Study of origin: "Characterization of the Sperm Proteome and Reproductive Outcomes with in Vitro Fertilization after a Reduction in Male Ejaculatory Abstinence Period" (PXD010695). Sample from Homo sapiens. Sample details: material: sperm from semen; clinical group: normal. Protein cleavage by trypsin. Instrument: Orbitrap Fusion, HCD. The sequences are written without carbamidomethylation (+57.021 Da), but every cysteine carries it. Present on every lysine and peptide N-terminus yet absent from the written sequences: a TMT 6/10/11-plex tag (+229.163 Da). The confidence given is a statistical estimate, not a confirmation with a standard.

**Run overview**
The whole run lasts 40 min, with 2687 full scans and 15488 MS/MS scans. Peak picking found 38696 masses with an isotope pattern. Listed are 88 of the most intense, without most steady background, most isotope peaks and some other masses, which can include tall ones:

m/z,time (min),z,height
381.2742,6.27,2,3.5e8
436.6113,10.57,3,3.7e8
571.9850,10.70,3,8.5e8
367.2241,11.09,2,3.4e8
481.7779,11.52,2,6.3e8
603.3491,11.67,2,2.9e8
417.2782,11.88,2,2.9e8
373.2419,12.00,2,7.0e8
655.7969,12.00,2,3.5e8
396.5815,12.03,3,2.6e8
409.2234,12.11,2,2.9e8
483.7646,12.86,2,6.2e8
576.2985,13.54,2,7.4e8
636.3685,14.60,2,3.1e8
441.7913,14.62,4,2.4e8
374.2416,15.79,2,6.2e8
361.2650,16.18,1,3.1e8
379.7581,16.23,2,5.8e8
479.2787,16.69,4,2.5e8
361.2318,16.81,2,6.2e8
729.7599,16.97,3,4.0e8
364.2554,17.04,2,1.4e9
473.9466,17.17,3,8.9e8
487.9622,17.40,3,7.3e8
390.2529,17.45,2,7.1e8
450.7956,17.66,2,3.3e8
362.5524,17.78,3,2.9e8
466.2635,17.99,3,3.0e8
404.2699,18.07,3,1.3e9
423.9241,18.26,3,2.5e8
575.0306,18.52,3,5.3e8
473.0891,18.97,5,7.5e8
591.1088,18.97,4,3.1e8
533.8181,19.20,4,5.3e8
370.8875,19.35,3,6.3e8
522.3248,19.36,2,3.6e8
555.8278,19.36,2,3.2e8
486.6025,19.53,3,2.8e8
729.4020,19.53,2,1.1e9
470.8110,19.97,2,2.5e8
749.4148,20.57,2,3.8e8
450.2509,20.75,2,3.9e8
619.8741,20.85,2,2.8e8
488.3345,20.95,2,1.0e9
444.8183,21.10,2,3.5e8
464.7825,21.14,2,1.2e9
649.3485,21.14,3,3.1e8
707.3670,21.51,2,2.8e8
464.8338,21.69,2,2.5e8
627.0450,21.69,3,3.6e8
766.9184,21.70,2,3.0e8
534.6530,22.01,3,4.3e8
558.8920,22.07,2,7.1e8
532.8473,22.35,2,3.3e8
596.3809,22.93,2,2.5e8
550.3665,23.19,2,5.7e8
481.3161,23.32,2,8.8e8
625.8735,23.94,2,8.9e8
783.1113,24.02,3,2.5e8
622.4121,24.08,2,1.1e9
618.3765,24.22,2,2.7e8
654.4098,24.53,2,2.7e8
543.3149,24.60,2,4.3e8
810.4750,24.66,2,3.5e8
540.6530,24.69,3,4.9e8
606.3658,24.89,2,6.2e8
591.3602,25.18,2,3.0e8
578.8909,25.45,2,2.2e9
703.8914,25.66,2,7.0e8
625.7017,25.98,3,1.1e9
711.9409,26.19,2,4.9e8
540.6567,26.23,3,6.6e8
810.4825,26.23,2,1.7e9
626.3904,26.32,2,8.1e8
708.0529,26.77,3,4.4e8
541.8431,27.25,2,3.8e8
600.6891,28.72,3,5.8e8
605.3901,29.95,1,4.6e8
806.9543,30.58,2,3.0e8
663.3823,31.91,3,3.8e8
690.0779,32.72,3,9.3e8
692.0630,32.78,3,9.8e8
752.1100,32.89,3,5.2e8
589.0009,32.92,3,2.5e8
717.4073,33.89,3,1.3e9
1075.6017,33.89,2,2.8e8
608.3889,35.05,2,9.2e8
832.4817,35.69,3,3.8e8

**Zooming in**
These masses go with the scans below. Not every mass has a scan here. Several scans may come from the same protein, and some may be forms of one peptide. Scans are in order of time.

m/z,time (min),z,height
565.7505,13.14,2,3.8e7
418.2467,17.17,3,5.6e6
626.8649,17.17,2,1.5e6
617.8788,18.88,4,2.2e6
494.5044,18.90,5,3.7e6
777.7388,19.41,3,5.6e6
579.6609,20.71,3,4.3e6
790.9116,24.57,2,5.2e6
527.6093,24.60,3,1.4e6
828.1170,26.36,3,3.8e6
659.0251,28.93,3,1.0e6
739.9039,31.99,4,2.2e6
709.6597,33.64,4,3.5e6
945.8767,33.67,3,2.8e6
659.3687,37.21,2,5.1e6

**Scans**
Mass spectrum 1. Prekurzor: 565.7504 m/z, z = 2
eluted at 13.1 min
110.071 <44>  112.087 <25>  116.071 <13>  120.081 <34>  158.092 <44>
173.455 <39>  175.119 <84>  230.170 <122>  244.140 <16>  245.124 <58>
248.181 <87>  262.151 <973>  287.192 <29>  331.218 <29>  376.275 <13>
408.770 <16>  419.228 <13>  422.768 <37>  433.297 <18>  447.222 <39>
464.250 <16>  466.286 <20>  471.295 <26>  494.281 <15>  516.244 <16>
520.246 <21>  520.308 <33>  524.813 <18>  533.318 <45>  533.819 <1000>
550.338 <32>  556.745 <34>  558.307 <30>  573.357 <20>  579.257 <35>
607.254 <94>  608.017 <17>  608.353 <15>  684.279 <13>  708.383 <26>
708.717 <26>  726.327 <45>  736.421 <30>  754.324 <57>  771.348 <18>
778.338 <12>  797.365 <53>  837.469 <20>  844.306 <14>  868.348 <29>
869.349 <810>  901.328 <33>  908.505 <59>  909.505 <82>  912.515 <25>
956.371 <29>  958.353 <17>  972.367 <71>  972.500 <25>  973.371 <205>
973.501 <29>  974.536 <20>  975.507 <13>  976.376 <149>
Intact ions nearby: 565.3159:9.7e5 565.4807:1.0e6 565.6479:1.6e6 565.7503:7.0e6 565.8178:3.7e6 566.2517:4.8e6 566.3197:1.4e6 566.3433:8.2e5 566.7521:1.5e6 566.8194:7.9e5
Ions assigned:
- 175.119: y1
- 262.151: y2
- 684.279: y5
- 844.306: y6
- 287.192: b1
- 447.222: b2
- 607.254: b3
- 754.324: b4
- 869.349: b5
- 158.092: y1-NH3
- 244.140: y2-H2O
- 245.124: y2-NH3
- 419.228: a2
- 579.257: a3
- 726.327: a4
- 556.745: precursor-H2O^2
- 112.087: imm R-NH3
- 120.081: imm F
- 230.170: tag ion
Assignment: GCCFDSR
Estimated confidence: firm
Protein: Trefoil factor 3 (TFF3, Q07654)

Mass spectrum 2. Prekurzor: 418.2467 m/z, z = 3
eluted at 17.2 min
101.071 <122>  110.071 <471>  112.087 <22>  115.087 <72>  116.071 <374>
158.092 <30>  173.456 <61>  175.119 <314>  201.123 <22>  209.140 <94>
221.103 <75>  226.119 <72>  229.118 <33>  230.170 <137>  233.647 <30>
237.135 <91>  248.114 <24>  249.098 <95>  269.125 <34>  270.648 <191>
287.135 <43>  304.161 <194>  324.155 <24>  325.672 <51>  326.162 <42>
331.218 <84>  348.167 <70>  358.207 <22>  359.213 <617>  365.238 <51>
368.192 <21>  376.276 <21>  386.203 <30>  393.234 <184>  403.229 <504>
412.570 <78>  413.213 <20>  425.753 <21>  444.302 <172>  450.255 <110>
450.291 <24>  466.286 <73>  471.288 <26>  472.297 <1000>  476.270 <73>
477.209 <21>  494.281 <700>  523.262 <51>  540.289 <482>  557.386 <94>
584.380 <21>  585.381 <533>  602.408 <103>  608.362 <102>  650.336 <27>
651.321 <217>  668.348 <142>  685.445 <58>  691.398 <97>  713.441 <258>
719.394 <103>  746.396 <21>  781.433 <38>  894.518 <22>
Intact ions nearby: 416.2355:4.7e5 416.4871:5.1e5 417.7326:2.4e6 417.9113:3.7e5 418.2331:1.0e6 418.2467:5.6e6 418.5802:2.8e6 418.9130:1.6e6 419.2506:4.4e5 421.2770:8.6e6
Ions assigned:
- 175.119: y1
- 304.161: y2
- 403.229: y3
- 540.289: y4
- 270.648: y4^2
- 668.348: y5
- 781.433: y6
- 894.518: y7
- 359.213: b1
- 472.297: b2
- 585.381: b3
- 713.441: b4
- 425.753: b5^2
- 158.092: y1-NH3
- 287.135: y2-NH3
- 386.203: y3-NH3
- 523.262: y4-NH3
- 650.336: y5-H2O
- 651.321: y5-NH3
- 325.672: y5-H2O^2
- 326.162: y5-NH3^2
- 466.286: b6-H2O^2
- 331.218: a1
- 444.302: a2
- 557.386: a3
- 685.445: a4
- 412.570: precursor-NH3^3
- 201.123: VE-CO internal
- 209.140: HV-CO internal
- 229.118: VE internal
- 237.135: HV internal
- 101.071: imm Q
- 110.071: imm H
- 112.087: imm R-NH3
- 230.170: tag ion
Assignment: ELLQHVER
Estimated confidence: firm
Protein: Cytosolic iron-sulfur assembly component 3 (CIAO3, Q9H6Q4)

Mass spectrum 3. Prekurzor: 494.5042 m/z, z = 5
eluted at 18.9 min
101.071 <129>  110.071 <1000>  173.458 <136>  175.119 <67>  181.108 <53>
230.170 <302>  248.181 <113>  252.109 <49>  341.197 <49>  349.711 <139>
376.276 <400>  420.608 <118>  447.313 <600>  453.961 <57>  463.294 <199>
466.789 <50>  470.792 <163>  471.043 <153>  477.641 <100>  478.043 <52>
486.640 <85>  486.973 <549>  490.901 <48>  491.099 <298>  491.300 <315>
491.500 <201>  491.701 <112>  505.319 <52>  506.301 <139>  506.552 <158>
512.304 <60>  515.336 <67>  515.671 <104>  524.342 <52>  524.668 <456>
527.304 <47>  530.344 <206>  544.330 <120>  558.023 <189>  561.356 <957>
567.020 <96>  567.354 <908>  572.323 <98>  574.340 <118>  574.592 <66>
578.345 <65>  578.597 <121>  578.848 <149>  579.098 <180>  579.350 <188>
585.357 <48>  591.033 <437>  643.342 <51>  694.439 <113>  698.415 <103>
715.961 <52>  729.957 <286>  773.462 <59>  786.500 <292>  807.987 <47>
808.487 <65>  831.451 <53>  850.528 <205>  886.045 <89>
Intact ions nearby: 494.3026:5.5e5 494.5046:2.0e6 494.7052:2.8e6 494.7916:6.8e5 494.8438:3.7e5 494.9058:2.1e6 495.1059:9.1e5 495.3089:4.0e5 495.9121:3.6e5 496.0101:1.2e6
Ions assigned:
- 376.276: y1
- 447.313: y2
- 561.356: y3
- 698.415: y4
- 349.711: y4^2
- 420.608: b4^3
- 694.439: b5^2
- 463.294: b5^3
- 729.957: b6^2
- 486.973: b6^3
- 786.500: b7^2
- 524.668: b7^3
- 850.528: b8^2
- 567.354: b8^3
- 886.045: b9^2
- 591.033: b9^3
- 544.330: y3-NH3
- 341.197: y4-NH3^2
- 490.901: precursor-H2O^5
- 491.099: precursor-NH3^5
- 252.109: HN internal
- 101.071: imm Q
- 110.071: imm H
- 230.170: tag ion
- 491.300: precursor-NH3^5 M+1
- 491.500: precursor-NH3^5 M+2
- 491.701: precursor-NH3^5 M+3
Assignment: KKWEQALQAHNAK
Estimated confidence: firm
Protein: Dynein regulatory complex protein 1 (DRC1, Q96MC2)

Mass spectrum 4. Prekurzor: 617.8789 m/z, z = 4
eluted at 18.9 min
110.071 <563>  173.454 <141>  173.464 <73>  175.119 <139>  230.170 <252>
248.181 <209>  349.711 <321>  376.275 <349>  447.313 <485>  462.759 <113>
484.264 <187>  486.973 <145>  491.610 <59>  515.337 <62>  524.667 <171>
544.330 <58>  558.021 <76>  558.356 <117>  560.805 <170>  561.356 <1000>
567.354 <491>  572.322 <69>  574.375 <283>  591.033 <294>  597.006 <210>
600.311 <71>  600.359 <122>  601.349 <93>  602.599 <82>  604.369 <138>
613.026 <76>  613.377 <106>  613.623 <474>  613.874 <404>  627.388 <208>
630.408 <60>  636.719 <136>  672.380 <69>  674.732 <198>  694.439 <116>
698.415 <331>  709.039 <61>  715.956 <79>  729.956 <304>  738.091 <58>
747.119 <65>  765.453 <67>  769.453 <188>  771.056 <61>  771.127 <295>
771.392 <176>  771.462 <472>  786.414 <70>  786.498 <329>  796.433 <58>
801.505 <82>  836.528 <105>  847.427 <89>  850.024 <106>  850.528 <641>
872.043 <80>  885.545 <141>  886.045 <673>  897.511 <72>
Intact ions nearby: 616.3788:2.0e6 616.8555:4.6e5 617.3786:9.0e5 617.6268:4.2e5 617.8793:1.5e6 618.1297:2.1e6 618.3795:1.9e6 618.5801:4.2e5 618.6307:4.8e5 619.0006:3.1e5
Same neutral mass as scan 3, in a different charge state and at about the same time. Recurring here: that scan's b8^3, b9^2, b9^3, y1, y2, y3, y4 and y4^2.
Ions assigned:
- 376.275: y1
- 447.313: y2
- 561.356: y3
- 698.415: y4
- 349.711: y4^2
- 769.453: y5
- 897.511: y6
- 630.408: b4^2
- 694.439: b5^2
- 729.956: b6^2
- 486.973: b6^3
- 786.498: b7^2
- 524.667: b7^3
- 850.528: b8^2
- 567.354: b8^3
- 886.045: b9^2
- 591.033: b9^3
- 636.719: b10^3
- 674.732: b11^3
- 544.330: y3-NH3
- 613.377: precursor-H2O^4
- 613.623: precursor-NH3^4
- 110.071: imm H
- 230.170: tag ion
- 613.874: precursor-NH3^4 M+1
Assignment: KKWEQALQAHNAK
Estimated confidence: firm
Protein: Dynein regulatory complex protein 1 (DRC1, Q96MC2)

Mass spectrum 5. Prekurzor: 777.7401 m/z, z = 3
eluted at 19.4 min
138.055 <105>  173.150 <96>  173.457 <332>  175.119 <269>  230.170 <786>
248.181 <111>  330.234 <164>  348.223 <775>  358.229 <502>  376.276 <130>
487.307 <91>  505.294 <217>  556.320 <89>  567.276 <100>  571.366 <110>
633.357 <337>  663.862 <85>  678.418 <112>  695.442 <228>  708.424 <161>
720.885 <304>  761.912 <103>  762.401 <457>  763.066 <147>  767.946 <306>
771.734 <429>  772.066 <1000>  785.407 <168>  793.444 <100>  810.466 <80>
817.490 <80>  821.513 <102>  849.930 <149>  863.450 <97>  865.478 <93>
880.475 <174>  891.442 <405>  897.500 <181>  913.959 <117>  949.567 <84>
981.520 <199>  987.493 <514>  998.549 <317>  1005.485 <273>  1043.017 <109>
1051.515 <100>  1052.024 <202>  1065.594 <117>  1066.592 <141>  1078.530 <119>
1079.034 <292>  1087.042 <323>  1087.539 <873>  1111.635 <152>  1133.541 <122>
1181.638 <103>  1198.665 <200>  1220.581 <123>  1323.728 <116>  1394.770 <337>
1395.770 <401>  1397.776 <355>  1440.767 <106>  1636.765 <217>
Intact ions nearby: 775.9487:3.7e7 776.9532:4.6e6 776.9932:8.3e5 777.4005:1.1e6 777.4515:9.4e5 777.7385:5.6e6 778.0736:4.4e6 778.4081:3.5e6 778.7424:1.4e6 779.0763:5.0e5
Ions assigned:
- 175.119: y1
- 695.442: y3
- 348.223: y3^2
- 810.466: y4
- 897.500: y5
- 998.549: y6
- 1111.635: y7
- 556.320: y7^2
- 1198.665: y8
- 663.862: y9^2
- 1440.767: y10
- 720.885: y10^2
- 785.407: y11^2
- 849.930: y12^2
- 913.959: y13^2
- 987.493: y14^2
- 358.229: b1
- 505.294: b2
- 633.357: b3
- 762.401: b4
- 891.442: b5
- 1005.485: b6
- 1133.541: b7
- 1220.581: b8
- 1636.765: b12
- 678.418: y3-NH3
- 793.444: y4-NH3
- 880.475: y5-NH3
- 981.520: y6-NH3
- 1181.638: y8-NH3
- 330.234: a1
- 863.450: a5
- 771.734: precursor-H2O^3
- 772.066: precursor-NH3^3
- 230.170: tag ion
Assignment: QFQEENQSLTSDYKR
Estimated confidence: firm
Protein: Dynein regulatory complex protein 1 (DRC1, Q96MC2)

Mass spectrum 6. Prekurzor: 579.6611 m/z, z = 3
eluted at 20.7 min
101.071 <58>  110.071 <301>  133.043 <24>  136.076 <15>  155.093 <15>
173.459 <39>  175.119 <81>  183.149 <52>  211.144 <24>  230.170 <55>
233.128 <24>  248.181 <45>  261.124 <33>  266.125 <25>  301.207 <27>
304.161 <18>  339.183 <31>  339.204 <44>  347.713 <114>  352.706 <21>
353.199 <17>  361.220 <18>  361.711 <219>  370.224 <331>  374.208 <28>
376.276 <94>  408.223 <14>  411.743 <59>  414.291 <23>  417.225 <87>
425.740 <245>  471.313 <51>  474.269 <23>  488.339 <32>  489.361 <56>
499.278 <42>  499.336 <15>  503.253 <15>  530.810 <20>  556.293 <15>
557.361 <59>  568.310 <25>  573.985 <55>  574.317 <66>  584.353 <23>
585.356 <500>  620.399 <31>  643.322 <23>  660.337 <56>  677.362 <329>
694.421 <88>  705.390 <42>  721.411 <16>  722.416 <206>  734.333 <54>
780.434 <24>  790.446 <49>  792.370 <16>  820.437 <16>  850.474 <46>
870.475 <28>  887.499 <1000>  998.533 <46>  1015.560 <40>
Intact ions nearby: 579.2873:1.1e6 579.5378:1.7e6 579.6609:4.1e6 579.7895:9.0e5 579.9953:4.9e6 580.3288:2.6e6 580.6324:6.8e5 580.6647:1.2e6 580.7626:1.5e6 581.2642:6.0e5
Ions assigned:
- 175.119: y1
- 304.161: y2
- 677.362: y5
- 339.183: y5^2
- 790.446: y6
- 887.499: y7
- 1015.560: y8
- 301.207: b1
- 414.291: b2
- 471.313: b3
- 585.356: b4
- 722.416: b5
- 361.711: b5^2
- 850.474: b6
- 425.740: b6^2
- 474.269: b7^2
- 530.810: b8^2
- 660.337: y5-NH3
- 870.475: y7-NH3
- 998.533: y8-NH3
- 499.278: y8-H2O^2
- 705.390: b5-NH3
- 352.706: b5-H2O^2
- 353.199: b5-NH3^2
- 417.225: b6-NH3^2
- 557.361: a4
- 694.421: a5
- 573.985: precursor-NH3^3
- 183.149: PL-CO internal
- 211.144: PL internal
- 233.128: PY-CO internal
- 261.124: PY internal
- 266.125: HQ internal
- 339.204: QPL internal
- 374.208: LPY internal
- 503.253: PYIE internal
- 101.071: imm Q
- 110.071: imm H
- 136.076: imm Y
- 230.170: tag ion
- 574.317: precursor-NH3^3 M+1
Assignment: ALGNHQPLPYIER
Estimated confidence: firm
Protein: Uncharacterized protein C10orf120 (C10orf120, Q5SQS8)

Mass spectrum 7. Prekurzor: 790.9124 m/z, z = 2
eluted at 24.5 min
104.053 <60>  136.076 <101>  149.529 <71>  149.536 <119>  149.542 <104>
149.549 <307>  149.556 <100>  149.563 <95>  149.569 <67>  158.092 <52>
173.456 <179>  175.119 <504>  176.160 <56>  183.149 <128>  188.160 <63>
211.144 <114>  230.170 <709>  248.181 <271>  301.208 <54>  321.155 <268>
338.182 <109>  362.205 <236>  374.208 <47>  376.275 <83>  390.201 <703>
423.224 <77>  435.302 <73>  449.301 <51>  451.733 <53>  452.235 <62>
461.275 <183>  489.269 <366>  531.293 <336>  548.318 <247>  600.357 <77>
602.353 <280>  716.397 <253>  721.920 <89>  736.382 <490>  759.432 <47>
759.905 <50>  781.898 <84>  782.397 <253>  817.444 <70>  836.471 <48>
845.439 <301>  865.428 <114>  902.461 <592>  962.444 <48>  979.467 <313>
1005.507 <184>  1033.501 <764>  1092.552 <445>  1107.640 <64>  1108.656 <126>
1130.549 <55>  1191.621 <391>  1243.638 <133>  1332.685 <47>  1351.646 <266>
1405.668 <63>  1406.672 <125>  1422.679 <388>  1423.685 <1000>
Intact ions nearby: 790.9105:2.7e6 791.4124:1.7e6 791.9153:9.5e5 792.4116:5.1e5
Ions assigned:
- 175.119: y1
- 338.182: y2
- 548.318: y4
- 736.382: y6
- 865.428: y7
- 979.467: y8
- 1092.552: y9
- 1191.621: y10
- 390.201: b1
- 489.269: b2
- 602.353: b3
- 716.397: b4
- 845.439: b5
- 902.461: b6
- 1033.501: b7
- 1130.549: b8
- 1243.638: b9
- 158.092: y1-NH3
- 321.155: y2-NH3
- 531.293: y4-NH3
- 962.444: y8-NH3
- 362.205: a1
- 461.275: a2
- 817.444: a5
- 1005.507: a7
- 781.898: precursor-H2O^2
- 782.397: precursor-NH3^2
- 183.149: PI-CO internal
- 211.144: PI internal
- 374.208: PIY internal
- 104.053: imm M
- 136.076: imm Y
- 230.170: tag ion
Assignment: CVLNEGMPIYR
Estimated confidence: firm
Protein: DnaJ homolog subfamily A member 1 (DNAJA1, P31689)

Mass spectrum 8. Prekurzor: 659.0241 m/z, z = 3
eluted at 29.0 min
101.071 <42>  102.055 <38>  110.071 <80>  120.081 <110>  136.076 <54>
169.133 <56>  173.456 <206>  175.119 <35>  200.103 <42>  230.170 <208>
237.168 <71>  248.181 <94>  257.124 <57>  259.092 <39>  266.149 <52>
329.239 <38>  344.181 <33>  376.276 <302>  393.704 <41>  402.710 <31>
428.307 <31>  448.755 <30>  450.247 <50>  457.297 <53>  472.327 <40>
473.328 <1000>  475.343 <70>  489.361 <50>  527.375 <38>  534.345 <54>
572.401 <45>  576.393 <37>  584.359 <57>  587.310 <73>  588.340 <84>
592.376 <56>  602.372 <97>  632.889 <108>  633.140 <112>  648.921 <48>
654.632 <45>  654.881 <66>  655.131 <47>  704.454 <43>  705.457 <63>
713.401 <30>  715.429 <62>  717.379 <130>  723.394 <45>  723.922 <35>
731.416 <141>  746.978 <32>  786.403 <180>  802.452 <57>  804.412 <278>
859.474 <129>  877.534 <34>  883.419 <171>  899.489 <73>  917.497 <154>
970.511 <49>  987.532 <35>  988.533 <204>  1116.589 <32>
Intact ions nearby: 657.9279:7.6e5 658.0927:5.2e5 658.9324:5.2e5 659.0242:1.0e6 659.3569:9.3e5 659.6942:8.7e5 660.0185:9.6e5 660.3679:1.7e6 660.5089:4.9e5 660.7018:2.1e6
Ions assigned:
- 376.276: y1
- 473.328: y2
- 237.168: y2^2
- 602.372: y3
- 731.416: y4
- 802.452: y5
- 859.474: y6
- 987.532: y7
- 457.297: b2
- 588.340: b3
- 717.379: b4
- 804.412: b5
- 917.497: b6
- 988.533: b7
- 1116.589: b8
- 584.359: y3-H2O
- 713.401: y4-H2O
- 786.403: b5-H2O
- 899.489: b6-H2O
- 200.103: AQ internal
- 257.124: AQG internal
- 259.092: EE internal
- 101.071: imm Q
- 102.055: imm E
- 230.170: tag ion
Assignment: NLMESLAQGAEEPK
Estimated confidence: firm
Protein: Mitogen-activated protein kinase kinase kinase 5 (MAP3K5, Q99683)

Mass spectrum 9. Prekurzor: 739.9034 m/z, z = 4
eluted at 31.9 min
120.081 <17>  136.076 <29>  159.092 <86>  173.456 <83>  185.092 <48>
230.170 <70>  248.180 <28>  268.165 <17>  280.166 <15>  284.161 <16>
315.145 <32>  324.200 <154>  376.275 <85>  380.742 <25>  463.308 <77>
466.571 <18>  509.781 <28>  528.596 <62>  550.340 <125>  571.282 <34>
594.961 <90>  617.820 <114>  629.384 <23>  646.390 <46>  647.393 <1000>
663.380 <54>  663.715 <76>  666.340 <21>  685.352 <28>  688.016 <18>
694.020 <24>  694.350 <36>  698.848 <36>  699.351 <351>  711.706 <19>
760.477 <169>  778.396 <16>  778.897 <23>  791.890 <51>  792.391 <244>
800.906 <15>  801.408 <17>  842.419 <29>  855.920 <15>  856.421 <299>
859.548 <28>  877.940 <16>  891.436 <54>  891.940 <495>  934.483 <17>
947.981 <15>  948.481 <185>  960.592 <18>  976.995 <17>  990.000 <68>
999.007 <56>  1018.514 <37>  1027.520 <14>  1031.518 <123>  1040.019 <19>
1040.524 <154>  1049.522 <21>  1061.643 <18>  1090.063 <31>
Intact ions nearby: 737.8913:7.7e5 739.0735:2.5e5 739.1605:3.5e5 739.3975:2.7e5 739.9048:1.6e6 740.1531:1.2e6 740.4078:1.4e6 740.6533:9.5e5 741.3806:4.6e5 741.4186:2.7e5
Ions assigned:
- 376.275: y1
- 463.308: y2
- 550.340: y3
- 647.393: y4
- 324.200: y4^2
- 760.477: y5
- 380.742: y5^2
- 859.548: y6
- 960.592: y7
- 1061.643: y8
- 509.781: b5^2
- 617.820: b7^2
- 699.351: b8^2
- 792.391: b9^2
- 856.421: b10^2
- 891.940: b11^2
- 948.481: b12^2
- 999.007: b13^2
- 1049.522: b14^2
- 629.384: y4-H2O
- 990.000: b13-H2O^2
- 1040.524: b14-H2O^2
- 1090.063: b15-H2O^2
- 185.092: PS internal
- 315.145: WQ internal
- 136.076: imm Y
- 159.092: imm W
- 230.170: tag ion
Assignment: DNSKDSEYWQALTTVIPSSK
Estimated confidence: firm
Protein: Dynein regulatory complex protein 1 (DRC1, Q96MC2)

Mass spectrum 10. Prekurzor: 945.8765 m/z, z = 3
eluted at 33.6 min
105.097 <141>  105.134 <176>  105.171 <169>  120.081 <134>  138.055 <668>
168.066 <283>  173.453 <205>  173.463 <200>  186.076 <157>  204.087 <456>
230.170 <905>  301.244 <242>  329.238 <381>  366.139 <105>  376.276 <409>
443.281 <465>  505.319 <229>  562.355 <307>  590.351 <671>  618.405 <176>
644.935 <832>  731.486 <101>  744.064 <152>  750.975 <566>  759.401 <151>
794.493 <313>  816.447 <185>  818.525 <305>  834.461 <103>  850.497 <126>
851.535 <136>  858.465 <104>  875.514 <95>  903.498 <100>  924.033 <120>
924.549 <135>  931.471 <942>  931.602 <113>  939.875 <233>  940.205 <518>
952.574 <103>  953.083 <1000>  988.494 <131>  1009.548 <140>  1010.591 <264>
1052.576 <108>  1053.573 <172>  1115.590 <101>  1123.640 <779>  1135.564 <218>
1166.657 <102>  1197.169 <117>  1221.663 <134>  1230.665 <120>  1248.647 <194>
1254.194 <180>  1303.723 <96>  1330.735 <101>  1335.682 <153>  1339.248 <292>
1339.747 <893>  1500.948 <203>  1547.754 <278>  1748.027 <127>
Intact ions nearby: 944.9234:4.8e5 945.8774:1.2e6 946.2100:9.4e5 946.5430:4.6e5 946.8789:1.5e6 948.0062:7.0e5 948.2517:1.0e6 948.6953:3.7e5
Ions assigned:
- 376.276: y1
- 505.319: y2
- 618.405: y3
- 731.486: y4
- 818.525: y5
- 931.602: y6
- 644.935: y7^2
- 1500.948: y9
- 750.975: y9^2
- 794.493: y10^2
- 953.083: y13^2
- 1010.591: y14^2
- 1123.640: y16^2
- 1197.169: y17^2
- 1254.194: y18^2
- 329.238: b1
- 443.281: b2
- 590.351: b3
- 816.447: b5
- 931.471: b6
- 988.494: b7
- 1135.564: b8
- 1248.647: b9
- 1335.682: b10
- 1547.754: b12
- 1009.548: b14^2
- 1230.665: b18^2
- 1221.663: b18-H2O^2
- 301.244: a1
- 562.355: a3
- 939.875: precursor-H2O^3
- 940.205: precursor-NH3^3
- 120.081: imm F
- 230.170: tag ion
Assignment: VNFPEN(deam)GFLSPDKLSLLEK
Estimated confidence: firm
Protein: DnaJ homolog subfamily A member 1 (DNAJA1, P31689)

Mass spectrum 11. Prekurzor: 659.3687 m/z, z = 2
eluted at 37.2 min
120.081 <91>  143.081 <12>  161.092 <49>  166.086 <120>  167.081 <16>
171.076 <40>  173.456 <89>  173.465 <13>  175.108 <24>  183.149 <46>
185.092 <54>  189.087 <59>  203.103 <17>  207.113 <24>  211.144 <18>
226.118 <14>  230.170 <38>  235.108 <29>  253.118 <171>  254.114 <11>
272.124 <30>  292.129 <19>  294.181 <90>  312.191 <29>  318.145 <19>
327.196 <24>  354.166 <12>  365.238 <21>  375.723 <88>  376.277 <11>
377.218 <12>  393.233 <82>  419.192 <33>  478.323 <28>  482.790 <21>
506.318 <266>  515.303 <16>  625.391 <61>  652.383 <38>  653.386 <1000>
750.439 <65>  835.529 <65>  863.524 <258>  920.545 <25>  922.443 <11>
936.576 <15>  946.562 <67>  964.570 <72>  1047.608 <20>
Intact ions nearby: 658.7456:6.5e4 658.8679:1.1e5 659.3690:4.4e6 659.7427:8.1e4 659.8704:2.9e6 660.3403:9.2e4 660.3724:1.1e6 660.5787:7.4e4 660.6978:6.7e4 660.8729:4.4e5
Ions assigned:
- 166.086: y1
- 253.118: y2
- 354.166: y3
- 393.233: b1
- 506.318: b2
- 653.386: b3
- 750.439: b4
- 863.524: b5
- 964.570: b6
- 235.108: y2-H2O
- 946.562: b6-H2O
- 1047.608: b7-H2O
- 365.238: a1
- 478.323: a2
- 625.391: a3
- 835.529: a5
- 936.576: a6
- 161.092: TS-CO internal
- 171.076: TS-H2O internal
- 175.108: TT-CO internal
- 183.149: PI-CO internal
- 185.092: TT-H2O internal
- 189.087: TS internal
- 203.103: TT internal
- 211.144: PI internal
- 294.181: PIT-H2O internal
- 312.191: PIT internal
- 120.081: imm F
- 230.170: tag ion
Assignment: YLFPITTSF
Estimated confidence: firm
Protein: Protein SPMIP1 (SPMIP1, A0A1B0GUX0)

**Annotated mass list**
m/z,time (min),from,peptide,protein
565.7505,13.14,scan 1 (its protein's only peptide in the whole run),GCCFDSR,TFF3 (rests on one peptide)
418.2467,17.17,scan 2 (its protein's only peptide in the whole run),ELLQHVER,CIAO3 (rests on one peptide)
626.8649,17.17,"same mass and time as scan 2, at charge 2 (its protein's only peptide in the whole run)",ELLQHVER,CIAO3 (rests on one peptide)
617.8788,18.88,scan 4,KKWEQALQAHNAK,DRC1
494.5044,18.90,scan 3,KKWEQALQAHNAK,DRC1
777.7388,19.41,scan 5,QFQEENQSLTSDYKR,DRC1
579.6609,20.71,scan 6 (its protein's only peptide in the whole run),ALGNHQPLPYIER,C10orf120 (rests on one peptide)
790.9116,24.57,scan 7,CVLNEGMPIYR,DNAJA1
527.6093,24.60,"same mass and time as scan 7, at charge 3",CVLNEGMPIYR,DNAJA1
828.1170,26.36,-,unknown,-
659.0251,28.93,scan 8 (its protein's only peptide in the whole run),NLMESLAQGAEEPK,MAP3K5 (rests on one peptide)
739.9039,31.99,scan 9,DNSKDSEYWQALTTVIPSSK,DRC1
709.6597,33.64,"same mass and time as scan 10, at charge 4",VNFPEN(deam)GFLSPDKLSLLEK,DNAJA1
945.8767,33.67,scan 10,VNFPEN(deam)GFLSPDKLSLLEK,DNAJA1
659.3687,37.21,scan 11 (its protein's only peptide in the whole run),YLFPITTSF,SPMIP1 (rests on one peptide)

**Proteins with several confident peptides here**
- Scans 3, 4, 5 and 9: 3 peptides of Dynein regulatory complex protein 1 (DRC1, Q96MC2). These scans cover residues 242-254, 361-375 and 654-673 of its 740 residues.
- Scans 7 and 10: 2 peptides of DnaJ homolog subfamily A member 1 (DNAJA1, P31689). These scans cover residues 302-312 and 326-344 of its 397 residues.